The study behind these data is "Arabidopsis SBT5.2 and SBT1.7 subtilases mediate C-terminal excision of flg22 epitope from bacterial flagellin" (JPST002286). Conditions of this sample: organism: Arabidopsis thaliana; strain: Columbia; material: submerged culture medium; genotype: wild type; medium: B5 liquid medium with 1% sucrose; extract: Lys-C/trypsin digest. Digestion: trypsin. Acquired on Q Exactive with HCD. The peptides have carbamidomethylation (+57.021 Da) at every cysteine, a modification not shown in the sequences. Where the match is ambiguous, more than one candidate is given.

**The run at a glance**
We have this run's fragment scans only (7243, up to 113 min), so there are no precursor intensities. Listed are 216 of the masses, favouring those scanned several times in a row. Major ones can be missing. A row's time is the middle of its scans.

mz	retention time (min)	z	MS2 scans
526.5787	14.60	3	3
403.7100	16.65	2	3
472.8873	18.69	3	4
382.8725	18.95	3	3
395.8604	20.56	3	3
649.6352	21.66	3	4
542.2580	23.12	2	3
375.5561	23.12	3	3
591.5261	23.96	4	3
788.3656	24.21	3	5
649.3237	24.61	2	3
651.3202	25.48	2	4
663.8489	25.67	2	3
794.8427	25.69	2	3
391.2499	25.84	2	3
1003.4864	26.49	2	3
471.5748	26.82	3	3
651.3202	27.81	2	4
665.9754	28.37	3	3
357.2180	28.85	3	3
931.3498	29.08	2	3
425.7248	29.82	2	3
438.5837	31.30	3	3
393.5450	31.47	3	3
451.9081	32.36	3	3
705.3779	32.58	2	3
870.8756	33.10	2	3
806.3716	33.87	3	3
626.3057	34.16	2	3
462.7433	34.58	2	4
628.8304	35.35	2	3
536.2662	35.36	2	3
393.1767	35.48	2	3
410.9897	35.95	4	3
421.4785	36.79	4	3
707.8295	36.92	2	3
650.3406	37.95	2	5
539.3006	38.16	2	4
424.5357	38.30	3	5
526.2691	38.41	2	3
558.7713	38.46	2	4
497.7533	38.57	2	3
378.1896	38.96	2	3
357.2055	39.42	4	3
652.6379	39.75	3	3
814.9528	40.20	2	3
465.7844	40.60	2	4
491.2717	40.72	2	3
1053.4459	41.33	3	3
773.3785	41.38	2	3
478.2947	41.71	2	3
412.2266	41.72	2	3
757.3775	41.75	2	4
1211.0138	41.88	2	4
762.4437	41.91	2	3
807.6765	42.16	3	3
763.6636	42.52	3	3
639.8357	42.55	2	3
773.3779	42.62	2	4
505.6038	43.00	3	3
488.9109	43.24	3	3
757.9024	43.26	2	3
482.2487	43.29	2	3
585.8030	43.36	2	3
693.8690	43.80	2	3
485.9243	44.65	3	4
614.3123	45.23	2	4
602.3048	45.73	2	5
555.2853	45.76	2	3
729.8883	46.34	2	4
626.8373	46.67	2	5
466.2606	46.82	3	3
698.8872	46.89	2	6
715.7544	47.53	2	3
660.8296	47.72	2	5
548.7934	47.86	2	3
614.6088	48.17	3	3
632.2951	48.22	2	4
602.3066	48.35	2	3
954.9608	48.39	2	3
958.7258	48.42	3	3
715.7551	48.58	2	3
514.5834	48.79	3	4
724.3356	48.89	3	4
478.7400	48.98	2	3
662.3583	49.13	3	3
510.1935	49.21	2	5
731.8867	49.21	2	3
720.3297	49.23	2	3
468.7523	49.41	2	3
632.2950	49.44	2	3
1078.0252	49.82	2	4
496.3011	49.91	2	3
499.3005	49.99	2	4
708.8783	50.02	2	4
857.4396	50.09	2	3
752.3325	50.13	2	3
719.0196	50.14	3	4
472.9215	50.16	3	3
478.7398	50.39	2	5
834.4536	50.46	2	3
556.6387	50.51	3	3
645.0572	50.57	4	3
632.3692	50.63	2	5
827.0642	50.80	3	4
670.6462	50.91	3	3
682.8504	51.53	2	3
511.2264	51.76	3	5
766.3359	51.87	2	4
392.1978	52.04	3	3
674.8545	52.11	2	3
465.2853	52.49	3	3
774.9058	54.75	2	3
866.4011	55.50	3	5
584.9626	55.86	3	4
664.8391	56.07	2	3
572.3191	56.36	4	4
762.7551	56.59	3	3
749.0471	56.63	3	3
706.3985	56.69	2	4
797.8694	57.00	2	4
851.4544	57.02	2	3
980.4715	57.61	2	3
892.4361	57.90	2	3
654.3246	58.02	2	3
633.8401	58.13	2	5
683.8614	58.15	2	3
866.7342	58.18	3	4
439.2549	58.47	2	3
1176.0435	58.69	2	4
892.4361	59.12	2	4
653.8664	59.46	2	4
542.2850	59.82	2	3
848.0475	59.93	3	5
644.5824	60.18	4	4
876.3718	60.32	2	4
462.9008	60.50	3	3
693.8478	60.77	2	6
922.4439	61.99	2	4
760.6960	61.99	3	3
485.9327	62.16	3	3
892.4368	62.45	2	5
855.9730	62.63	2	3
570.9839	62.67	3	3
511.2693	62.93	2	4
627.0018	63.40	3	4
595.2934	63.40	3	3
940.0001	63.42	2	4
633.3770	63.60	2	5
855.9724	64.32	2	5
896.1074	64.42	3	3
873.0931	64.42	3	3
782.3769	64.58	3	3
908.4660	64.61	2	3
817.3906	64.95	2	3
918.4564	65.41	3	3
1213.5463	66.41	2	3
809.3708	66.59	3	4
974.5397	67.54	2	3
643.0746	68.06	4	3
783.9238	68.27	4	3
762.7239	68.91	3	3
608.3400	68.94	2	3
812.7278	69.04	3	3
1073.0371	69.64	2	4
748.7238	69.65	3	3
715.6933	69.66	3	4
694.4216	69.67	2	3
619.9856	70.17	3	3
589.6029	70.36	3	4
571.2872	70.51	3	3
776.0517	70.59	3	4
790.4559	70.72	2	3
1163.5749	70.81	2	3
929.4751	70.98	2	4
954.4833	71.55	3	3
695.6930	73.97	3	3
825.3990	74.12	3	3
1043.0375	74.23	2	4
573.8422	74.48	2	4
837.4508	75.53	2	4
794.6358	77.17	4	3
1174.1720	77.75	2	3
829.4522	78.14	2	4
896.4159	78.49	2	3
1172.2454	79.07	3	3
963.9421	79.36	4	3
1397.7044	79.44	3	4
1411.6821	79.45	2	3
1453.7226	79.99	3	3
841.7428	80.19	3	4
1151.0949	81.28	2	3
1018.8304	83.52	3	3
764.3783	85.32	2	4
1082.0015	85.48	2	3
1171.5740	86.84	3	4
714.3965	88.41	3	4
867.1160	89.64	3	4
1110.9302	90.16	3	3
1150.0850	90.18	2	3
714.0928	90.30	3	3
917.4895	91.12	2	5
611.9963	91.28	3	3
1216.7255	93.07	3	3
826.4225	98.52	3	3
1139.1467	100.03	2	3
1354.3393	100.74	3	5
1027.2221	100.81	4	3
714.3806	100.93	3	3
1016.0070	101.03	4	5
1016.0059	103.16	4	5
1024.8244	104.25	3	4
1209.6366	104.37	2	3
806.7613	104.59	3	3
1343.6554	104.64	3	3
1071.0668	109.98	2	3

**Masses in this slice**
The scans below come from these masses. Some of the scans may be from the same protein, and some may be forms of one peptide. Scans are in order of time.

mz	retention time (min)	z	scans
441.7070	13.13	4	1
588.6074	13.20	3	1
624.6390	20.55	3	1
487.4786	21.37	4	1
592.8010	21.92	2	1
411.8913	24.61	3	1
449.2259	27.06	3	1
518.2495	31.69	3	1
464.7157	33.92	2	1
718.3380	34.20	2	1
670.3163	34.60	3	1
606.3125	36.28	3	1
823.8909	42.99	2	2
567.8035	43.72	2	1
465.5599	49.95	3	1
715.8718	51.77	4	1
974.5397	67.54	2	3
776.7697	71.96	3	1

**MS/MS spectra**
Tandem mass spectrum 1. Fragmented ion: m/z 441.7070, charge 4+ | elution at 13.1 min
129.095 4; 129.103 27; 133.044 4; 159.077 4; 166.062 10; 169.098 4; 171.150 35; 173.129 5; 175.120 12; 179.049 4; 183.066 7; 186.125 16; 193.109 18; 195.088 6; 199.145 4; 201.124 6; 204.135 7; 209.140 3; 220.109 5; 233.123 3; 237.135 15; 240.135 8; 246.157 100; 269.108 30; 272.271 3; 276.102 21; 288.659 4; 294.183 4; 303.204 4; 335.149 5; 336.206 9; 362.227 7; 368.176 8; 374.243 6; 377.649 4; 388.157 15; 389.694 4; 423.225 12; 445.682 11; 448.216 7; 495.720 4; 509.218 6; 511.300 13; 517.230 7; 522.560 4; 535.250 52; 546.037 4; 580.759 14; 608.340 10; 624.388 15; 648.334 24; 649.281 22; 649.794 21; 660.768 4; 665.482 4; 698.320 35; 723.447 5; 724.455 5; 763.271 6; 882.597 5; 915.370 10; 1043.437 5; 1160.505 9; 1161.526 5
Peptide: VVHMHGACSHLSSDAR
Confidence in the match: 0.99
Competing matches: none found
Protein: Aspartyl protease AED1 (AED1, Q9LEW3, Arabidopsis thaliana)
Peak labels:
129.095 4 unassigned; 129.103 27 unassigned; 133.044 4 imm. C(cam); 159.077 4 unassigned; 166.062 10 unassigned; 169.098 4 unassigned; 171.150 35 a2; 173.129 5 int LS-CO; 175.120 12 y1; 179.049 4 unassigned; 183.066 7 unassigned; 186.125 16 unassigned; 193.109 18 unassigned; 195.088 6 int HG; 199.145 4 b2; 201.124 6 int LS; 204.135 7 unassigned; 209.140 3 int VH-CO; 220.109 5 unassigned; 233.123 3 unassigned; 237.135 15 int VH; 240.135 8 unassigned; 246.157 100 y2; 269.108 30 int HM; 272.271 3 unassigned; 276.102 21 unassigned; 288.659 4 unassigned; 294.183 4 unassigned; 303.204 4 unassigned; 335.149 5 unassigned; 336.206 9 b3; 362.227 7 unassigned; 368.176 8 int VHM; 374.243 6 unassigned; 377.649 4 unassigned; 388.157 15 unassigned; 389.694 4 unassigned; 423.225 12 unassigned; 445.682 11 unassigned; 448.216 7 y4; 495.720 4 unassigned; 509.218 6 unassigned; 511.300 13 unassigned; 517.230 7 y5-H2O; 522.560 4 y14³⁺; 535.250 52 y5; 546.037 4 unassigned; 580.759 14 y11²⁺; 608.340 10 unassigned; 624.388 15 unassigned; 648.334 24 y6; 649.281 22 y12²⁺; 649.794 21 b12-H2O²⁺; 660.768 4 unassigned; 665.482 4 unassigned; 698.320 35 unassigned; 723.447 5 unassigned; 724.455 5 unassigned; 763.271 6 unassigned; 882.597 5 unassigned; 915.370 10 unassigned; 1043.437 5 unassigned; 1160.505 9 y11; 1161.526 5 unassigned

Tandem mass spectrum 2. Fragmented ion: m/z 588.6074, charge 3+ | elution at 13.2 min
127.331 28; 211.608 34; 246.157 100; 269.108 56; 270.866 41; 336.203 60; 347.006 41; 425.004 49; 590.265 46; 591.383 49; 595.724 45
Peptide: VVHMHGACSHLSSDAR
Confidence in the match: 0.60
Competing matches: something else (0.40)
Protein: Aspartyl protease AED1 (AED1, Q9LEW3, Arabidopsis thaliana), if the peptide is right
Peak labels:
127.331 28 unassigned; 211.608 34 unassigned; 246.157 100 y2; 269.108 56 unassigned; 270.866 41 unassigned; 336.203 60 b3; 347.006 41 unassigned; 425.004 49 unassigned; 590.265 46 unassigned; 591.383 49 unassigned; 595.724 45 unassigned

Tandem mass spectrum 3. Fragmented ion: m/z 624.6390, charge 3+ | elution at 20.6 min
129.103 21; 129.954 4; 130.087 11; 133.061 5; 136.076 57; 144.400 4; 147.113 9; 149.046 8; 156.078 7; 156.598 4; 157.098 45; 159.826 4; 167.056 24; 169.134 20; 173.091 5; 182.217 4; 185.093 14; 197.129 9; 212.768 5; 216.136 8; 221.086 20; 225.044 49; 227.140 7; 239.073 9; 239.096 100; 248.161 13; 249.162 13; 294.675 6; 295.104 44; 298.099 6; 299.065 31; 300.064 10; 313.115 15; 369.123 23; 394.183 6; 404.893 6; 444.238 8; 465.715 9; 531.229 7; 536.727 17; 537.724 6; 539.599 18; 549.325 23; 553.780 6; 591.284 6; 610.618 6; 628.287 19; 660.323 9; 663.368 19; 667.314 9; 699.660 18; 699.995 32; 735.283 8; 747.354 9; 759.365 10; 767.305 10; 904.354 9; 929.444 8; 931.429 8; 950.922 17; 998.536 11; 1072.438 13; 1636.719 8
Peptide: SKLDSESYGNQNSTITK
Confidence in the match: 0.99
Competing matches: none found
Protein: Linoleate 9S-lipoxygenase 1 (LOX1, Q06327, Arabidopsis thaliana)
Peak labels:
129.103 21 y1-H2O; 129.954 4 unassigned; 130.087 11 y1-NH3; 133.061 5 unassigned; 136.076 57 imm. Y; 144.400 4 unassigned; 147.113 9 y1; 149.046 8 unassigned; 156.078 7 unassigned; 156.598 4 b3-NH3²⁺; 157.098 45 unassigned; 159.826 4 unassigned; 167.056 24 unassigned; 169.134 20 unassigned; 173.091 5 unassigned; 182.217 4 unassigned; 185.093 14 unassigned; 197.129 9 unassigned; 212.768 5 unassigned; 216.136 8 b2; 221.086 20 unassigned; 225.044 49 unassigned; 227.140 7 unassigned; 239.073 9 unassigned; 239.096 100 unassigned; 248.161 13 y2; 249.162 13 unassigned; 294.675 6 unassigned; 295.104 44 unassigned; 298.099 6 unassigned; 299.065 31 unassigned; 300.064 10 unassigned; 313.115 15 unassigned; 369.123 23 unassigned; 394.183 6 unassigned; 404.893 6 unassigned; 444.238 8 unassigned; 465.715 9 unassigned; 531.229 7 unassigned; 536.727 17 unassigned; 537.724 6 unassigned; 539.599 18 unassigned; 549.325 23 y5; 553.780 6 unassigned; 591.284 6 unassigned; 610.618 6 unassigned; 628.287 19 unassigned; 660.323 9 b6; 663.368 19 y6; 667.314 9 unassigned; 699.660 18 unassigned; 699.995 32 unassigned; 735.283 8 unassigned; 747.354 9 b7; 759.365 10 unassigned; 767.305 10 unassigned; 904.354 9 unassigned; 929.444 8 unassigned; 931.429 8 unassigned; 950.922 17 unassigned; 998.536 11 unassigned; 1072.438 13 unassigned; 1636.719 8 unassigned

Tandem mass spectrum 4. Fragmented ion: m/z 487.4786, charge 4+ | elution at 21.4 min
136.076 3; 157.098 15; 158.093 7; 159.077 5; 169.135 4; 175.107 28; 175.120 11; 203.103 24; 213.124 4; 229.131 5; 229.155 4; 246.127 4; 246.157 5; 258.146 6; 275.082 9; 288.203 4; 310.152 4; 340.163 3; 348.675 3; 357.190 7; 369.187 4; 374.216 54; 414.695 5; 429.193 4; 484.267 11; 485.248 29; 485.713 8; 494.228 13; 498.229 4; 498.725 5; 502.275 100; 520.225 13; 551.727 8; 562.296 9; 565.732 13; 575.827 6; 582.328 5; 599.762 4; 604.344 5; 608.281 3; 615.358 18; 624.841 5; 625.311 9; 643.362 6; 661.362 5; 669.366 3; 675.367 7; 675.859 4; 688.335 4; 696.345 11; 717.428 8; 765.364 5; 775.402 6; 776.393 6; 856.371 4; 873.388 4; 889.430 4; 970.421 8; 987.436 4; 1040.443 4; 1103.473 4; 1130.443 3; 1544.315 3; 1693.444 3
Peptide: TTPDRQQACNCIQGAAR
Confidence in the match: 0.98
Competing matches: none found
Protein: Non-specific lipid-transfer protein 1 (LTP1, Q42589, Arabidopsis thaliana)
Peak labels:
136.076 3 unassigned; 157.098 15 unassigned; 158.093 7 y1-NH3; 159.077 5 unassigned; 169.135 4 unassigned; 175.107 28 a2; 175.120 11 y1; 203.103 24 b2; 213.124 4 unassigned; 229.131 5 y2-NH3; 229.155 4 unassigned; 246.127 4 unassigned; 246.157 5 y2; 258.146 6 unassigned; 275.082 9 int CN; 288.203 4 unassigned; 310.152 4 unassigned; 340.163 3 unassigned; 348.675 3 unassigned; 357.190 7 y4-NH3; 369.187 4 int PDR; 374.216 54 y4; 414.695 5 unassigned; 429.193 4 unassigned; 484.267 11 int RQQA; 485.248 29 y5-NH3; 485.713 8 unassigned; 494.228 13 unassigned; 498.229 4 unassigned; 498.725 5 unassigned; 502.275 100 y5; 520.225 13 unassigned; 551.727 8 unassigned; 562.296 9 unassigned; 565.732 13 unassigned; 575.827 6 unassigned; 582.328 5 unassigned; 599.762 4 unassigned; 604.344 5 unassigned; 608.281 3 unassigned; 615.358 18 y6; 624.841 5 unassigned; 625.311 9 int PDRQQ; 643.362 6 unassigned; 661.362 5 unassigned; 669.366 3 unassigned; 675.367 7 unassigned; 675.859 4 unassigned; 688.335 4 unassigned; 696.345 11 int PDRQQA; 717.428 8 unassigned; 765.364 5 unassigned; 775.402 6 y7; 776.393 6 unassigned; 856.371 4 unassigned; 873.388 4 unassigned; 889.430 4 y8; 970.421 8 unassigned; 987.436 4 unassigned; 1040.443 4 unassigned; 1103.473 4 y10-NH3; 1130.443 3 unassigned; 1544.315 3 unassigned; 1693.444 3 unassigned

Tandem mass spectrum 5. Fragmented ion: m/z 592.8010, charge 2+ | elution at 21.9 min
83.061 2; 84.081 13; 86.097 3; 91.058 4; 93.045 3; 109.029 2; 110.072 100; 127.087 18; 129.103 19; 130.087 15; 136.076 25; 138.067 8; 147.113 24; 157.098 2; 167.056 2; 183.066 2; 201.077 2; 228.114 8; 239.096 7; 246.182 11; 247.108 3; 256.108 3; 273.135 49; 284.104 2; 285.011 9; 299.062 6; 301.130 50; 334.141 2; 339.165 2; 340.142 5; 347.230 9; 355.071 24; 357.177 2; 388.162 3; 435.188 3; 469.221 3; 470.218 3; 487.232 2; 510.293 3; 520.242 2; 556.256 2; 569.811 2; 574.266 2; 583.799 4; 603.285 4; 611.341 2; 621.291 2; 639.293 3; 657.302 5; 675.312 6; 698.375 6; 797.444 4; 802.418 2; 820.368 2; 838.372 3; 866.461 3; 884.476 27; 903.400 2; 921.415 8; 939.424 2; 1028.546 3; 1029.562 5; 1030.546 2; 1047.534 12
Peptide: HYSVSTYTVK
Confidence in the match: 0.99
Competing matches: none found
Protein: Cathepsin B-like protease 3 (CATHB3, Q94K85, Arabidopsis thaliana)
Peak labels:
83.061 2 unassigned; 84.081 13 imm. K-NH3; 86.097 3 unassigned; 91.058 4 unassigned; 93.045 3 unassigned; 109.029 2 unassigned; 110.072 100 imm. H; 127.087 18 unassigned; 129.103 19 y1-H2O; 130.087 15 y1-NH3; 136.076 25 imm. Y; 138.067 8 unassigned; 147.113 24 y1; 157.098 2 unassigned; 167.056 2 unassigned; 183.066 2 unassigned; 201.077 2 unassigned; 228.114 8 unassigned; 239.096 7 unassigned; 246.182 11 y2; 247.108 3 unassigned; 256.108 3 unassigned; 273.135 49 a2; 284.104 2 unassigned; 285.011 9 unassigned; 299.062 6 unassigned; 301.130 50 b2; 334.141 2 unassigned; 339.165 2 unassigned; 340.142 5 unassigned; 347.230 9 y3; 355.071 24 unassigned; 357.177 2 unassigned; 388.162 3 b3; 435.188 3 unassigned; 469.221 3 b4-H2O; 470.218 3 b8²⁺; 487.232 2 b4; 510.293 3 y4; 520.242 2 unassigned; 556.256 2 b5-H2O; 569.811 2 unassigned; 574.266 2 b5; 583.799 4 precursor-H2O²⁺; 603.285 4 unassigned; 611.341 2 y5; 621.291 2 unassigned; 639.293 3 unassigned; 657.302 5 b6-H2O; 675.312 6 b6; 698.375 6 y6; 797.444 4 y7; 802.418 2 unassigned; 820.368 2 b7-H2O; 838.372 3 b7; 866.461 3 y8-H2O; 884.476 27 y8; 903.400 2 unassigned; 921.415 8 b8-H2O; 939.424 2 b8; 1028.546 3 unassigned; 1029.562 5 unassigned; 1030.546 2 unassigned; 1047.534 12 y9

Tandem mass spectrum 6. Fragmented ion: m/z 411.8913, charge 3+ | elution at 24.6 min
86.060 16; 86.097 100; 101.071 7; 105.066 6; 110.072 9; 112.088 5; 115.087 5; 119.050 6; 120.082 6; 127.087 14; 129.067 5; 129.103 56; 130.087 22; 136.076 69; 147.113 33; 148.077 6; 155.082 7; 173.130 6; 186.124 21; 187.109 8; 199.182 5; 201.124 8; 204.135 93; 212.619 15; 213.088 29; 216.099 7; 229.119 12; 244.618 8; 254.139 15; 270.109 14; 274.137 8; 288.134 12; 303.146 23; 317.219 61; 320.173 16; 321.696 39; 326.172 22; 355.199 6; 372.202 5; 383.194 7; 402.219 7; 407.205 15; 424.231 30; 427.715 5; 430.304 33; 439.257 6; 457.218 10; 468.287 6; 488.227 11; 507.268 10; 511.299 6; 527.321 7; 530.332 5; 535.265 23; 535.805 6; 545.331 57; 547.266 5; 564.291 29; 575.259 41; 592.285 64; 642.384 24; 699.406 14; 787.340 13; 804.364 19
Peptide: YRSQGPDLLGK
Confidence in the match: 0.99
Competing matches: none found
Protein: Glutathione S-transferase F10 (GSTF10, P42761, Arabidopsis thaliana) (or a close relative)
Peak labels:
86.060 16 unassigned; 86.097 100 imm. L/I; 101.071 7 imm. Q; 105.066 6 unassigned; 110.072 9 unassigned; 112.088 5 imm. R-NH3; 115.087 5 unassigned; 119.050 6 unassigned; 120.082 6 unassigned; 127.087 14 int GP-CO; 129.067 5 unassigned; 129.103 56 y1-H2O; 130.087 22 y1-NH3; 136.076 69 imm. Y; 147.113 33 y1; 148.077 6 unassigned; 155.082 7 int GP; 173.130 6 unassigned; 186.124 21 y2-H2O; 187.109 8 y2-NH3; 199.182 5 unassigned; 201.124 8 int DL-CO; 204.135 93 y2; 212.619 15 unassigned; 213.088 29 int PD; 216.099 7 int SQ; 229.119 12 int DL; 244.618 8 unassigned; 254.139 15 unassigned; 270.109 14 int GPD; 274.137 8 unassigned; 288.134 12 b5-NH3²⁺; 303.146 23 b2-NH3; 317.219 61 y3; 320.173 16 b2; 321.696 39 y6²⁺; 326.172 22 int PDL; 355.199 6 unassigned; 372.202 5 int RSQ; 383.194 7 int GPDL; 402.219 7 unassigned; 407.205 15 b3; 424.231 30 unassigned; 427.715 5 unassigned; 430.304 33 y4; 439.257 6 int PDLL; 457.218 10 unassigned; 468.287 6 unassigned; 488.227 11 unassigned; 507.268 10 a4; 511.299 6 unassigned; 527.321 7 y5-H2O; 530.332 5 unassigned; 535.265 23 b4; 535.805 6 y10²⁺; 545.331 57 y5; 547.266 5 unassigned; 564.291 29 a5; 575.259 41 b5-NH3; 592.285 64 b5; 642.384 24 y6; 699.406 14 y7; 787.340 13 b7-NH3; 804.364 19 b7

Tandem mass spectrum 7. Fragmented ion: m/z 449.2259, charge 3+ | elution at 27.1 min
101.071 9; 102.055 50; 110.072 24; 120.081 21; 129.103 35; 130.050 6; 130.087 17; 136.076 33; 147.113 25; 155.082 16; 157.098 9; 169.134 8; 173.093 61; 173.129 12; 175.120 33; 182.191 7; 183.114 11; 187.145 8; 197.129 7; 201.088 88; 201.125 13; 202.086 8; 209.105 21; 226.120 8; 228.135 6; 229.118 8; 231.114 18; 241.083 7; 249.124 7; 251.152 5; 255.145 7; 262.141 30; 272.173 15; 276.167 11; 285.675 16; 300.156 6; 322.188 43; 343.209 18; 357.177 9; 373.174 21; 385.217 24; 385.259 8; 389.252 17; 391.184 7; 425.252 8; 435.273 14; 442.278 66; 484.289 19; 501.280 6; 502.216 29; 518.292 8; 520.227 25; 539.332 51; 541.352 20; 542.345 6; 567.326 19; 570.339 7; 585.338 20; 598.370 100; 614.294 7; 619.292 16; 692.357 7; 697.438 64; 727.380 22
Peptide: LAHLYEVEEDK
Confidence in the match: 0.99
Competing matches: none found
Protein: Probable alpha-mannosidase At5g13980 (At5g13980, Q8LPJ3, Arabidopsis thaliana)
Peak labels:
101.071 9 unassigned; 102.055 50 imm. E; 110.072 24 imm. H; 120.081 21 unassigned; 129.103 35 y1-H2O; 130.050 6 unassigned; 130.087 17 y1-NH3; 136.076 33 imm. Y; 147.113 25 y1; 155.082 16 unassigned; 157.098 9 unassigned; 169.134 8 unassigned; 173.093 61 unassigned; 173.129 12 unassigned; 175.120 33 unassigned; 182.191 7 unassigned; 183.114 11 unassigned; 187.145 8 unassigned; 197.129 7 unassigned; 201.088 88 unassigned; 201.125 13 unassigned; 202.086 8 unassigned; 209.105 21 unassigned; 226.120 8 unassigned; 228.135 6 unassigned; 229.118 8 unassigned; 231.114 18 unassigned; 241.083 7 unassigned; 249.124 7 unassigned; 251.152 5 unassigned; 255.145 7 unassigned; 262.141 30 y2; 272.173 15 unassigned; 276.167 11 unassigned; 285.675 16 unassigned; 300.156 6 unassigned; 322.188 43 b3; 343.209 18 unassigned; 357.177 9 unassigned; 373.174 21 y3-H2O; 385.217 24 unassigned; 385.259 8 unassigned; 389.252 17 unassigned; 391.184 7 y3; 425.252 8 unassigned; 435.273 14 b4; 442.278 66 unassigned; 484.289 19 unassigned; 501.280 6 unassigned; 502.216 29 y4-H2O; 518.292 8 unassigned; 520.227 25 y4; 539.332 51 unassigned; 541.352 20 unassigned; 542.345 6 unassigned; 567.326 19 unassigned; 570.339 7 unassigned; 585.338 20 unassigned; 598.370 100 unassigned; 614.294 7 unassigned; 619.292 16 y5; 692.357 7 unassigned; 697.438 64 unassigned; 727.380 22 b6
Probably co-isolated: AEVGVGPLR, charge 2, m/z 449.26; its peaks: 175.12 = y1; 201.09 = b2; 300.16 = b3; 357.18 = b4; 385.26 = y3; 442.28 = y4; 541.35 = y5; 598.37 = y6; 697.44 = y7

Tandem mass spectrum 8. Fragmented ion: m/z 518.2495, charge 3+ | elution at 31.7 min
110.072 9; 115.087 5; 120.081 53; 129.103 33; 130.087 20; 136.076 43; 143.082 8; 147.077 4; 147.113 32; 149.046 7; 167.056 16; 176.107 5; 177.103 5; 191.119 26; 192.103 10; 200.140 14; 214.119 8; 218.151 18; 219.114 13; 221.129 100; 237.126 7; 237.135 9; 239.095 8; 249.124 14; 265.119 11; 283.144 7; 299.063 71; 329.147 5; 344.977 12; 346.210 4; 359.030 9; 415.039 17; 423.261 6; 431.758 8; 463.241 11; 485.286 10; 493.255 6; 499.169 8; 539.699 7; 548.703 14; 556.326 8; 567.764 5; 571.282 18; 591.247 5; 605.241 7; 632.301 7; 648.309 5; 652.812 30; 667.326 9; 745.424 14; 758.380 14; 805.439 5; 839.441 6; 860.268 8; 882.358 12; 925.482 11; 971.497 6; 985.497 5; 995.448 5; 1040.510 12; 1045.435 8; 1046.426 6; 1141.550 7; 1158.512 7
Peptide: TFYTDSSGRDYIK
Confidence in the match: 0.99
Competing matches: none found
Protein: Probable alpha-mannosidase At5g13980 (At5g13980, Q8LPJ3, Arabidopsis thaliana)
Peak labels:
110.072 9 unassigned; 115.087 5 unassigned; 120.081 53 imm. F; 129.103 33 y1-H2O; 130.087 20 y1-NH3; 136.076 43 imm. Y; 143.082 8 unassigned; 147.077 4 unassigned; 147.113 32 y1; 149.046 7 unassigned; 167.056 16 unassigned; 176.107 5 unassigned; 177.103 5 unassigned; 191.119 26 unassigned; 192.103 10 unassigned; 200.140 14 unassigned; 214.119 8 unassigned; 218.151 18 unassigned; 219.114 13 unassigned; 221.129 100 a2; 237.126 7 int YT-CO; 237.135 9 unassigned; 239.095 8 unassigned; 249.124 14 b2; 265.119 11 int YT; 283.144 7 unassigned; 299.063 71 unassigned; 329.147 5 unassigned; 344.977 12 unassigned; 346.210 4 unassigned; 359.030 9 unassigned; 415.039 17 unassigned; 423.261 6 y3; 431.758 8 unassigned; 463.241 11 y8²⁺; 485.286 10 unassigned; 493.255 6 unassigned; 499.169 8 unassigned; 539.699 7 unassigned; 548.703 14 unassigned; 556.326 8 unassigned; 567.764 5 unassigned; 571.282 18 y10²⁺; 591.247 5 unassigned; 605.241 7 unassigned; 632.301 7 unassigned; 648.309 5 unassigned; 652.812 30 y11²⁺; 667.326 9 unassigned; 745.424 14 unassigned; 758.380 14 unassigned; 805.439 5 unassigned; 839.441 6 unassigned; 860.268 8 unassigned; 882.358 12 unassigned; 925.482 11 y8; 971.497 6 unassigned; 985.497 5 unassigned; 995.448 5 unassigned; 1040.510 12 y9; 1045.435 8 unassigned; 1046.426 6 unassigned; 1141.550 7 y10; 1158.512 7 unassigned

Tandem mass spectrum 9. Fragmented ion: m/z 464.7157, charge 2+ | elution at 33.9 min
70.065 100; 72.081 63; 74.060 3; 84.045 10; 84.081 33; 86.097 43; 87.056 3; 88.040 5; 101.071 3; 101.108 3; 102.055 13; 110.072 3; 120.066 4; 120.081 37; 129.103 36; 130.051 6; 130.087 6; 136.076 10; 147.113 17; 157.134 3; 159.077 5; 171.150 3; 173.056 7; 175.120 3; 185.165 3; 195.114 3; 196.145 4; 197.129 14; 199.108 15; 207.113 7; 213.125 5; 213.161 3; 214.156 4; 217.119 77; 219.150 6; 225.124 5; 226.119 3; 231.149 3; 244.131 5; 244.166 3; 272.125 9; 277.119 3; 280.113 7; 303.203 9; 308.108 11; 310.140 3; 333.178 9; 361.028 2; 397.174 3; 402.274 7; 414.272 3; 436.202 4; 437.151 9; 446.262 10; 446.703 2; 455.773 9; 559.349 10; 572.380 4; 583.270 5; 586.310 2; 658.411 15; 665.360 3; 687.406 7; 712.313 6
Peptide: unassigned

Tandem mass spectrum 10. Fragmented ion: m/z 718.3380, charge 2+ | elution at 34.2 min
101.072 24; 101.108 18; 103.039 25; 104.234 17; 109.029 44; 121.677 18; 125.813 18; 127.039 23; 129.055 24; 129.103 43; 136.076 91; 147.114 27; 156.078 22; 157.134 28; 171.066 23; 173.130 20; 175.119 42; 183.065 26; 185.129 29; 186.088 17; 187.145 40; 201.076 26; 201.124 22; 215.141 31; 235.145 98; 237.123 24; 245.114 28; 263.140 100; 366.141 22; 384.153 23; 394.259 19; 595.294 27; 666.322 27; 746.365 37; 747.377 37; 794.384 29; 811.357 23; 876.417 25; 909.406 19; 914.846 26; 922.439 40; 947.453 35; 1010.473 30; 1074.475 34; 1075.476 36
Peptide: unknown

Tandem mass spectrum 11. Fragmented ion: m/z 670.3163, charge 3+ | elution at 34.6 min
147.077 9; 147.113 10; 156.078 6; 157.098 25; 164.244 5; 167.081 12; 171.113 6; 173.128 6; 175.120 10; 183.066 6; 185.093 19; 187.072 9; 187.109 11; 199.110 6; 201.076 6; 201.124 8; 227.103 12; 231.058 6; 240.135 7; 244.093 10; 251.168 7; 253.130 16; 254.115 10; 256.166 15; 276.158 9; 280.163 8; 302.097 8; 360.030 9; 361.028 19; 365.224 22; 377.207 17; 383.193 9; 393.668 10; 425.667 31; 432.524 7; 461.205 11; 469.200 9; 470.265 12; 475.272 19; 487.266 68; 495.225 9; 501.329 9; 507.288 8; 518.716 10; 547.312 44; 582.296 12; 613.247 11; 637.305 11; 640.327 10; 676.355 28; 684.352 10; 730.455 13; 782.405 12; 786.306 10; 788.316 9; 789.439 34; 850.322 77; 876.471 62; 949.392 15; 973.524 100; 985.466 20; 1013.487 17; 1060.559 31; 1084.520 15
Peptide: M[Oxidation]SKNEEDVSPSLEGLTEK
Confidence in the match: 0.99
Competing matches: none found
Protein: Probable steroid-binding protein 3 (MP3, Q9SK39, Arabidopsis thaliana)
Peak labels:
147.077 9 unassigned; 147.113 10 y1; 156.078 6 unassigned; 157.098 25 int SP-CO; 164.244 5 unassigned; 167.081 12 int SP-H2O; 171.113 6 int GL; 173.128 6 int SL-CO; 175.120 10 unassigned; 183.066 6 unassigned; 185.093 19 int SP; 187.072 9 int EG; 187.109 11 int VS; 199.110 6 unassigned; 201.076 6 unassigned; 201.124 8 int SL; 227.103 12 unassigned; 231.058 6 unassigned; 240.135 7 unassigned; 244.093 10 int NE; 251.168 7 unassigned; 253.130 16 unassigned; 254.115 10 unassigned; 256.166 15 unassigned; 276.158 9 y2; 280.163 8 unassigned; 302.097 8 unassigned; 360.030 9 unassigned; 361.028 19 unassigned; 365.224 22 unassigned; 377.207 17 y3; 383.193 9 unassigned; 393.668 10 unassigned; 425.667 31 b7²⁺; 432.524 7 unassigned; 461.205 11 unassigned; 469.200 9 unassigned; 470.265 12 unassigned; 475.272 19 unassigned; 487.266 68 y9²⁺; 495.225 9 unassigned; 501.329 9 unassigned; 507.288 8 unassigned; 518.716 10 b9²⁺; 547.312 44 y5; 582.296 12 unassigned; 613.247 11 unassigned; 637.305 11 unassigned; 640.327 10 unassigned; 676.355 28 y6; 684.352 10 unassigned; 730.455 13 unassigned; 782.405 12 unassigned; 786.306 10 unassigned; 788.316 9 unassigned; 789.439 34 y7; 850.322 77 b7; 876.471 62 y8; 949.392 15 b8; 973.524 100 y9; 985.466 20 unassigned; 1013.487 17 unassigned; 1060.559 31 y10; 1084.520 15 unassigned

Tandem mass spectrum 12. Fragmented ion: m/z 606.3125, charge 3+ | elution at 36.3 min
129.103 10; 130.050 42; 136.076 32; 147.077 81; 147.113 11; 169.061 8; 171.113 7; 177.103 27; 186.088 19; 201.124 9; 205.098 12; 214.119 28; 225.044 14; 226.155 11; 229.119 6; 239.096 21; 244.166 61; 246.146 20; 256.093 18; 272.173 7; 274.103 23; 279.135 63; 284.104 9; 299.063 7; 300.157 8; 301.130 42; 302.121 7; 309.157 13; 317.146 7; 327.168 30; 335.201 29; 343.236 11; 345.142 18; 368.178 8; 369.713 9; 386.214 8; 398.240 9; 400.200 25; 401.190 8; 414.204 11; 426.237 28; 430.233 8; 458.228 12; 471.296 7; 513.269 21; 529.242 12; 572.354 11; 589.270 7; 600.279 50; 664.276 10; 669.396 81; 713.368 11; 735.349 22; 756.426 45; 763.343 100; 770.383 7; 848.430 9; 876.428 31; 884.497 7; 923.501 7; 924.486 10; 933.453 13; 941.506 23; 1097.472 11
Peptide: YHVEAYLGQSPTQVPK
Confidence in the match: 0.99
Competing matches: none found
Protein: Probable alpha-mannosidase At5g13980 (At5g13980, Q8LPJ3, Arabidopsis thaliana)
Peak labels:
129.103 10 y1-H2O; 130.050 42 unassigned; 136.076 32 imm. Y; 147.077 81 unassigned; 147.113 11 y1; 169.061 8 unassigned; 171.113 7 int LG; 177.103 27 unassigned; 186.088 19 int GQ; 201.124 9 int VE-CO; 205.098 12 unassigned; 214.119 28 unassigned; 225.044 14 unassigned; 226.155 11 y2-H2O; 229.119 6 int VE; 239.096 21 unassigned; 244.166 61 y2; 246.146 20 unassigned; 256.093 18 unassigned; 272.173 7 unassigned; 274.103 23 unassigned; 279.135 63 unassigned; 284.104 9 unassigned; 299.063 7 unassigned; 300.157 8 int VEA; 301.130 42 b2; 302.121 7 unassigned; 309.157 13 int PTQ-H2O; 317.146 7 unassigned; 327.168 30 int PTQ; 335.201 29 y6²⁺; 343.236 11 y3; 345.142 18 unassigned; 368.178 8 unassigned; 369.713 9 y7-H2O²⁺; 386.214 8 unassigned; 398.240 9 unassigned; 400.200 25 b3; 401.190 8 unassigned; 414.204 11 unassigned; 426.237 28 int PTQV; 430.233 8 unassigned; 458.228 12 b8-H2O²⁺; 471.296 7 y4; 513.269 21 unassigned; 529.242 12 b4; 572.354 11 unassigned; 589.270 7 unassigned; 600.279 50 b5; 664.276 10 unassigned; 669.396 81 y6; 713.368 11 unassigned; 735.349 22 a6; 756.426 45 y7; 763.343 100 b6; 770.383 7 unassigned; 848.430 9 a7; 876.428 31 b7; 884.497 7 unassigned; 923.501 7 y9-H2O; 924.486 10 y9-NH3; 933.453 13 b8; 941.506 23 y9; 1097.472 11 unassigned

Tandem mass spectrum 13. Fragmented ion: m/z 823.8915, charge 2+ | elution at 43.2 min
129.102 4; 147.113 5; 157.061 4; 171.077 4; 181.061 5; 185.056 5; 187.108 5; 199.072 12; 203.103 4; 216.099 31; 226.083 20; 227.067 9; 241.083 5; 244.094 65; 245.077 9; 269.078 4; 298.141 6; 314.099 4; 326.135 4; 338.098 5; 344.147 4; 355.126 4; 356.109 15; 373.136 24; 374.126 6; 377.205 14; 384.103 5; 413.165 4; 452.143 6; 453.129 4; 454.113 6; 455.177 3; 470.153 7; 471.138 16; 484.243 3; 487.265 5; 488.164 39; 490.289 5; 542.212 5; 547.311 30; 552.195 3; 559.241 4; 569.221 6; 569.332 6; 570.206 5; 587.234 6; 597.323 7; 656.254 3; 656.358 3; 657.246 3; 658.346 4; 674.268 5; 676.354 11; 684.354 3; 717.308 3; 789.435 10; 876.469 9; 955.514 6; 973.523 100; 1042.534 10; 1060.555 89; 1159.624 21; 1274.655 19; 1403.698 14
Against scan 11, this peptide measures about 362.16 Da lighter. The peaks in common include that scan's y3, y5, y6, y7, y8, y9, y9²⁺ and y10. Shifted by that mass: that scan's b7 to 488.16 (b4 here), b8 to 587.23 (b5 here).
Peptide: NEEDVSPSLEGLTEK
Confidence in the match: 0.99
Competing matches: none found
Protein: Probable steroid-binding protein 3 (MP3, Q9SK39, Arabidopsis thaliana)
Peak labels:
129.102 4 y1-H2O; 147.113 5 y1; 157.061 4 unassigned; 171.077 4 unassigned; 181.061 5 unassigned; 185.056 5 unassigned; 187.108 5 int VS; 199.072 12 unassigned; 203.103 4 unassigned; 216.099 31 a2; 226.083 20 b2-H2O; 227.067 9 b2-NH3; 241.083 5 unassigned; 244.094 65 b2; 245.077 9 int ED; 269.078 4 unassigned; 298.141 6 unassigned; 314.099 4 unassigned; 326.135 4 int EDV-H2O; 338.098 5 unassigned; 344.147 4 int EDV; 355.126 4 b3-H2O; 356.109 15 b3-NH3; 373.136 24 b3; 374.126 6 unassigned; 377.205 14 y3; 384.103 5 unassigned; 413.165 4 unassigned; 452.143 6 unassigned; 453.129 4 unassigned; 454.113 6 unassigned; 455.177 3 unassigned; 470.153 7 b4-H2O; 471.138 16 b4-NH3; 484.243 3 int PSLEG; 487.265 5 y9²⁺; 488.164 39 b4; 490.289 5 y4; 542.212 5 unassigned; 547.311 30 y5; 552.195 3 unassigned; 559.241 4 a5; 569.221 6 b5-H2O; 569.332 6 unassigned; 570.206 5 b5-NH3; 587.234 6 b5; 597.323 7 int PSLEGL; 656.254 3 b6-H2O; 656.358 3 unassigned; 657.246 3 unassigned; 658.346 4 y6-H2O; 674.268 5 b6; 676.354 11 y6; 684.354 3 unassigned; 717.308 3 unassigned; 789.435 10 y7; 876.469 9 y8; 955.514 6 y9-H2O; 973.523 100 y9; 1042.534 10 unassigned; 1060.555 89 y10; 1159.624 21 y11; 1274.655 19 y12; 1403.698 14 y13

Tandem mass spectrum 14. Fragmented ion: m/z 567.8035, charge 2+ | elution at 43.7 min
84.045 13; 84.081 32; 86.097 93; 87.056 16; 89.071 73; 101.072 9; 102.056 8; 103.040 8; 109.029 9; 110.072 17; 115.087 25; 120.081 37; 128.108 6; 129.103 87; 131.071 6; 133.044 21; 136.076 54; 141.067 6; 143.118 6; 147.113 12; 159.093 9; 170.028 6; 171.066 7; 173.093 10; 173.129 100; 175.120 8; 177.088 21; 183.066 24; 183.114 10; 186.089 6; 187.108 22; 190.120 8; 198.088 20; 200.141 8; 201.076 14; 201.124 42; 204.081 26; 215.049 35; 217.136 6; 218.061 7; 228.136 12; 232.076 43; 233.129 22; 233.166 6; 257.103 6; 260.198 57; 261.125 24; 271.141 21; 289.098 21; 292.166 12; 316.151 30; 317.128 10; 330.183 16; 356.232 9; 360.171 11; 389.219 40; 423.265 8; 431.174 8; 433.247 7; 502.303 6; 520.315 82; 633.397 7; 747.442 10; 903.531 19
Peptide: ACGVNIPYKI
Confidence in the match: 0.99
Competing matches: none found
Protein: Non-specific lipid-transfer protein 1 (LTP1, Q42589, Arabidopsis thaliana) (or a close relative)
Peak labels:
84.045 13 unassigned; 84.081 32 imm. K-NH3; 86.097 93 imm. L/I; 87.056 16 imm. N; 89.071 73 unassigned; 101.072 9 unassigned; 102.056 8 unassigned; 103.040 8 unassigned; 109.029 9 unassigned; 110.072 17 unassigned; 115.087 25 unassigned; 120.081 37 unassigned; 128.108 6 unassigned; 129.103 87 unassigned; 131.071 6 unassigned; 133.044 21 imm. C(cam); 136.076 54 imm. Y; 141.067 6 unassigned; 143.118 6 unassigned; 147.113 12 unassigned; 159.093 9 unassigned; 170.028 6 unassigned; 171.066 7 unassigned; 173.093 10 unassigned; 173.129 100 unassigned; 175.120 8 unassigned; 177.088 21 unassigned; 183.066 24 unassigned; 183.114 10 unassigned; 186.089 6 unassigned; 187.108 22 unassigned; 190.120 8 unassigned; 198.088 20 unassigned; 200.141 8 unassigned; 201.076 14 unassigned; 201.124 42 unassigned; 204.081 26 a2; 215.049 35 unassigned; 217.136 6 unassigned; 218.061 7 unassigned; 228.136 12 unassigned; 232.076 43 b2; 233.129 22 unassigned; 233.166 6 unassigned; 257.103 6 unassigned; 260.198 57 y2; 261.125 24 unassigned; 271.141 21 int GVN; 289.098 21 b3; 292.166 12 unassigned; 316.151 30 unassigned; 317.128 10 int CGV; 330.183 16 unassigned; 356.232 9 unassigned; 360.171 11 unassigned; 389.219 40 int PYK; 423.265 8 y3; 431.174 8 int CGVN; 433.247 7 unassigned; 502.303 6 y4-H2O; 520.315 82 y4; 633.397 7 y5; 747.442 10 y6; 903.531 19 y8

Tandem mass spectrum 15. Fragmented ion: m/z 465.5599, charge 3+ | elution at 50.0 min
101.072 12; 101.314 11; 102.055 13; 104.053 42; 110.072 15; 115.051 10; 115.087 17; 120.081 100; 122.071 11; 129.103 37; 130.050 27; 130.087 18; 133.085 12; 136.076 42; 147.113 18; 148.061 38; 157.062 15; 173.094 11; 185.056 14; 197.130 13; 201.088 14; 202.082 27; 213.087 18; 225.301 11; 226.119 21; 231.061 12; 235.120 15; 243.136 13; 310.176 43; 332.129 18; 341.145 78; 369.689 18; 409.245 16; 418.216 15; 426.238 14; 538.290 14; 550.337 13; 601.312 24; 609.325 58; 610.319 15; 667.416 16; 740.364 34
Peptide: SNPQDIMAEVYK
Confidence in the match: 0.99
Competing matches: none found
Protein: Cathepsin B-like protease 3 (CATHB3, Q94K85, Arabidopsis thaliana)
Peak labels:
101.072 12 imm. Q; 101.314 11 unassigned; 102.055 13 imm. E; 104.053 42 imm. M; 110.072 15 unassigned; 115.051 10 unassigned; 115.087 17 unassigned; 120.081 100 unassigned; 122.071 11 unassigned; 129.103 37 y1-H2O; 130.050 27 unassigned; 130.087 18 y1-NH3; 133.085 12 unassigned; 136.076 42 imm. Y; 147.113 18 y1; 148.061 38 unassigned; 157.062 15 unassigned; 173.094 11 unassigned; 185.056 14 b2-NH3; 197.130 13 unassigned; 201.088 14 unassigned; 202.082 27 b2; 213.087 18 unassigned; 225.301 11 unassigned; 226.119 21 unassigned; 231.061 12 unassigned; 235.120 15 unassigned; 243.136 13 unassigned; 310.176 43 y2; 332.129 18 int MAE; 341.145 78 int PQD; 369.689 18 unassigned; 409.245 16 y3; 418.216 15 unassigned; 426.238 14 unassigned; 538.290 14 y4; 550.337 13 unassigned; 601.312 24 unassigned; 609.325 58 y5; 610.319 15 unassigned; 667.416 16 unassigned; 740.364 34 y6

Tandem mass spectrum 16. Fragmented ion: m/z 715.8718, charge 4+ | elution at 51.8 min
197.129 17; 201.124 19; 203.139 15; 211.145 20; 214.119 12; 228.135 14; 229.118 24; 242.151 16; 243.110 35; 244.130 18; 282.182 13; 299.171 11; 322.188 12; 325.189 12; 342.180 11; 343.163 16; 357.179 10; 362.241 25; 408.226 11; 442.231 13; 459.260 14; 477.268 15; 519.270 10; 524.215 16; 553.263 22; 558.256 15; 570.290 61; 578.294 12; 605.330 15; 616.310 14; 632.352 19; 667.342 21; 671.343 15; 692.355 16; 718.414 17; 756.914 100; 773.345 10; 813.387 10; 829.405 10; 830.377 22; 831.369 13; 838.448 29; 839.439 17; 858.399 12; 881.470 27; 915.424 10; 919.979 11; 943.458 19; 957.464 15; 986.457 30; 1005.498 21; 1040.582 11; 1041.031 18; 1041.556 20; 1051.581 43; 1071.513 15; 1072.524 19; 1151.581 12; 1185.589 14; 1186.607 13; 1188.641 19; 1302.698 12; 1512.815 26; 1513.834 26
Peptide: LDVNQPIAGNYYPINHGIYLQDSKK
Confidence in the match: 0.99
Competing matches: none found
Protein: Probable alpha-mannosidase At5g13980 (At5g13980, Q8LPJ3, Arabidopsis thaliana)
Peak labels:
197.129 17 unassigned; 201.124 19 a2; 203.139 15 unassigned; 211.145 20 int PI; 214.119 12 int VN; 228.135 14 int IN; 229.118 24 b2; 242.151 16 int LQ; 243.110 35 int NQ; 244.130 18 unassigned; 282.182 13 int PIA; 299.171 11 unassigned; 322.188 12 unassigned; 325.189 12 int PIN; 342.180 11 int VNQ; 343.163 16 unassigned; 357.179 10 int LQD; 362.241 25 y3; 408.226 11 unassigned; 442.231 13 b4; 459.260 14 y4-H2O; 477.268 15 y4; 519.270 10 int PINHG; 524.215 16 unassigned; 553.263 22 b5-NH3; 558.256 15 unassigned; 570.290 61 b5; 578.294 12 unassigned; 605.330 15 y5; 616.310 14 int PIAGNY; 632.352 19 int PINHGI; 667.342 21 b6; 671.343 15 unassigned; 692.355 16 unassigned; 718.414 17 y6; 756.914 100 y13²⁺; 773.345 10 unassigned; 813.387 10 unassigned; 829.405 10 unassigned; 830.377 22 unassigned; 831.369 13 unassigned; 838.448 29 y14²⁺; 839.439 17 unassigned; 858.399 12 unassigned; 881.470 27 y7; 915.424 10 unassigned; 919.979 11 y15²⁺; 943.458 19 unassigned; 957.464 15 unassigned; 986.457 30 unassigned; 1005.498 21 y17²⁺; 1040.582 11 unassigned; 1041.031 18 y18²⁺; 1041.556 20 unassigned; 1051.581 43 y9; 1071.513 15 unassigned; 1072.524 19 unassigned; 1151.581 12 unassigned; 1185.589 14 b11; 1186.607 13 unassigned; 1188.641 19 y10; 1302.698 12 y11; 1512.815 26 y13; 1513.834 26 unassigned

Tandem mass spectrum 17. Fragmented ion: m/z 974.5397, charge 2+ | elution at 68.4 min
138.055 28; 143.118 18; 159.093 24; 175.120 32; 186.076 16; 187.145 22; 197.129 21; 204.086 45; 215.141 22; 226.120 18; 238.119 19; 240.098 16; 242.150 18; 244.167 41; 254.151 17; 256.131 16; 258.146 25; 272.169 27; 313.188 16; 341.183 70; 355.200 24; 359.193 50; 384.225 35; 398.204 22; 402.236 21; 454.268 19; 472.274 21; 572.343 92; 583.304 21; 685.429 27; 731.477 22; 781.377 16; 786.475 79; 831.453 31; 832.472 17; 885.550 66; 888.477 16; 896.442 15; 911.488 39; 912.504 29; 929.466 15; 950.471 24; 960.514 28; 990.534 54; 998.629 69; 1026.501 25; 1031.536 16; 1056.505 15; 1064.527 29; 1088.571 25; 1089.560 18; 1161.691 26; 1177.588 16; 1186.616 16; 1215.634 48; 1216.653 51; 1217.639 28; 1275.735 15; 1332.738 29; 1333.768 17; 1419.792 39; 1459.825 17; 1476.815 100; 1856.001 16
Peptide: SGITLGSGNYIVTIGIGTPK
Confidence in the match: 0.99
Competing matches: none found
Protein: Aspartyl protease AED1 (AED1, Q9LEW3, Arabidopsis thaliana)
Peak labels:
138.055 28 unassigned; 143.118 18 unassigned; 159.093 24 unassigned; 175.120 32 unassigned; 186.076 16 unassigned; 187.145 22 int IT-CO; 197.129 21 int IT-H2O; 204.086 45 unassigned; 215.141 22 int IT; 226.120 18 unassigned; 238.119 19 int GTP-H2O; 240.098 16 unassigned; 242.150 18 unassigned; 244.167 41 y2; 254.151 17 unassigned; 256.131 16 int GTP; 258.146 25 b3; 272.169 27 unassigned; 313.188 16 unassigned; 341.183 70 b4-H2O; 355.200 24 unassigned; 359.193 50 b4; 384.225 35 y4-H2O; 398.204 22 unassigned; 402.236 21 y4; 454.268 19 b5-H2O; 472.274 21 b5; 572.343 92 y6; 583.304 21 unassigned; 685.429 27 y7; 731.477 22 unassigned; 781.377 16 unassigned; 786.475 79 y8; 831.453 31 unassigned; 832.472 17 unassigned; 885.550 66 y9; 888.477 16 unassigned; 896.442 15 unassigned; 911.488 39 unassigned; 912.504 29 unassigned; 929.466 15 unassigned; 950.471 24 b10; 960.514 28 unassigned; 990.534 54 unassigned; 998.629 69 y10; 1026.501 25 unassigned; 1031.536 16 unassigned; 1056.505 15 unassigned; 1064.527 29 unassigned; 1088.571 25 unassigned; 1089.560 18 unassigned; 1161.691 26 y11; 1177.588 16 unassigned; 1186.616 16 unassigned; 1215.634 48 unassigned; 1216.653 51 unassigned; 1217.639 28 unassigned; 1275.735 15 y12; 1332.738 29 unassigned; 1333.768 17 unassigned; 1419.792 39 y14; 1459.825 17 unassigned; 1476.815 100 y15; 1856.001 16 unassigned

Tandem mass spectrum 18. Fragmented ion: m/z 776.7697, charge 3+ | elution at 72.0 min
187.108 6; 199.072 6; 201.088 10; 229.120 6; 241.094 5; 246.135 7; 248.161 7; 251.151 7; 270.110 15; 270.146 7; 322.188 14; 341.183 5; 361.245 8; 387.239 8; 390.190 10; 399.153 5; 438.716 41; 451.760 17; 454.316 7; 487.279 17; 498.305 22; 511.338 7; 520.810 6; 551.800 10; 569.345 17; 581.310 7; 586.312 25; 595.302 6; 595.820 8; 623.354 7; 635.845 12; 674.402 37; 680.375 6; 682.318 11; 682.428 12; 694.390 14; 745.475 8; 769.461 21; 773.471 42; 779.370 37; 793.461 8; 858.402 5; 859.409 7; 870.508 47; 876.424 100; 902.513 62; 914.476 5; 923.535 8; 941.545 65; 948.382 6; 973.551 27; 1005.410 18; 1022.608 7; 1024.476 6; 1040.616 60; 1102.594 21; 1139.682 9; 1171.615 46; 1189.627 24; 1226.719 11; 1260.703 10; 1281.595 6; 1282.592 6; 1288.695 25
Peptide: RLAIGYVEAESVVATSLAHLTK
Confidence in the match: 0.99
Competing matches: none found
Protein: Probable alpha-mannosidase At5g13980 (At5g13980, Q8LPJ3, Arabidopsis thaliana)
Peak labels:
187.108 6 unassigned; 199.072 6 unassigned; 201.088 10 int EA; 229.120 6 int VE; 241.094 5 unassigned; 246.135 7 unassigned; 248.161 7 y2; 251.151 7 int HL; 270.110 15 unassigned; 270.146 7 unassigned; 322.188 14 unassigned; 341.183 5 unassigned; 361.245 8 y3; 387.239 8 b7²⁺; 390.190 10 unassigned; 399.153 5 unassigned; 438.716 41 unassigned; 451.760 17 b8²⁺; 454.316 7 b4; 487.279 17 b9²⁺; 498.305 22 y4; 511.338 7 b5; 520.810 6 y10²⁺; 551.800 10 b10²⁺; 569.345 17 y5; 581.310 7 unassigned; 586.312 25 b11-H2O²⁺; 595.302 6 unassigned; 595.820 8 unassigned; 623.354 7 unassigned; 635.845 12 b12-H2O²⁺; 674.402 37 b6; 680.375 6 unassigned; 682.318 11 unassigned; 682.428 12 y6; 694.390 14 b13²⁺; 745.475 8 a7; 769.461 21 y7; 773.471 42 b7; 779.370 37 unassigned; 793.461 8 unassigned; 858.402 5 unassigned; 859.409 7 unassigned; 870.508 47 y8; 876.424 100 unassigned; 902.513 62 b8; 914.476 5 unassigned; 923.535 8 y9-H2O; 941.545 65 y9; 948.382 6 unassigned; 973.551 27 b9; 1005.410 18 unassigned; 1022.608 7 y10-H2O; 1024.476 6 unassigned; 1040.616 60 y10; 1102.594 21 b10; 1139.682 9 y11; 1171.615 46 b11-H2O; 1189.627 24 b11; 1226.719 11 y12; 1260.703 10 a12; 1281.595 6 unassigned; 1282.592 6 unassigned; 1288.695 25 b12
Probably co-isolated: VSTAIDMTLIGNSFPPSSGEFR, charge 3, m/z 776.05; its peaks: 187.11 = b2; 322.19 = y2; 682.32 = y6; 779.37 = y7; 876.42 = y8; 1281.60 = y12

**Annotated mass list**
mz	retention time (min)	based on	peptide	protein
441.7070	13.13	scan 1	VVHMHGACSHLSSDAR	AED1
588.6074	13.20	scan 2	VVHMHGACSHLSSDAR (uncertain)	AED1, if the peptide is right
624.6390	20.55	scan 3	SKLDSESYGNQNSTITK	LOX1
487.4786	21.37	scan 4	TTPDRQQACNCIQGAAR	LTP1
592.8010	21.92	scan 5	HYSVSTYTVK	CATHB3
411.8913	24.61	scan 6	YRSQGPDLLGK	GSTF10 (or a close relative)
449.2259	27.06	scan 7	LAHLYEVEEDK	At5g13980
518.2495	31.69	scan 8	TFYTDSSGRDYIK	At5g13980
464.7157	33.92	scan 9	no label	-
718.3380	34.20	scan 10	no label	-
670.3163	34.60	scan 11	M[Oxidation]SKNEEDVSPSLEGLTEK	MP3
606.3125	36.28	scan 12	YHVEAYLGQSPTQVPK	At5g13980
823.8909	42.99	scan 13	NEEDVSPSLEGLTEK	MP3
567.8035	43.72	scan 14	ACGVNIPYKI	LTP1 (or a close relative)
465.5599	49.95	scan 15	SNPQDIMAEVYK	CATHB3
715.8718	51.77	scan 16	LDVNQPIAGNYYPINHGIYLQDSKK	At5g13980
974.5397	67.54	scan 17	SGITLGSGNYIVTIGIGTPK	AED1
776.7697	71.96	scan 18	RLAIGYVEAESVVATSLAHLTK	At5g13980

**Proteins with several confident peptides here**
- Scans 1 and 17: 2 peptides of Aspartyl protease AED1 (AED1, Q9LEW3, Arabidopsis thaliana). These scans cover residues 67-82 and 123-142 of its 464 residues. Scan 2 may belong here too.
- Scans 4 and 14: 2 peptides of Non-specific lipid-transfer protein 1 (LTP1, Q42589, Arabidopsis thaliana). These scans cover residues 66-82 and 99-108 of its 118 residues. 1 of the peptides could also come from a close relative.
- Scans 5 and 15: 2 peptides of Cathepsin B-like protease 3 (CATHB3, Q94K85, Arabidopsis thaliana). These scans cover residues 232-253 of its 359 residues.
- Scans 7, 8, 12, 16 and 18: 5 peptides of Probable alpha-mannosidase At5g13980 (At5g13980, Q8LPJ3, Arabidopsis thaliana). These scans cover residues 428-449, 534-549, 735-747, 758-782 and 916-926 of its 1024 residues.
- Scans 11 and 13: 2 peptides of Probable steroid-binding protein 3 (MP3, Q9SK39, Arabidopsis thaliana). These scans cover residues 59-76 of its 100 residues.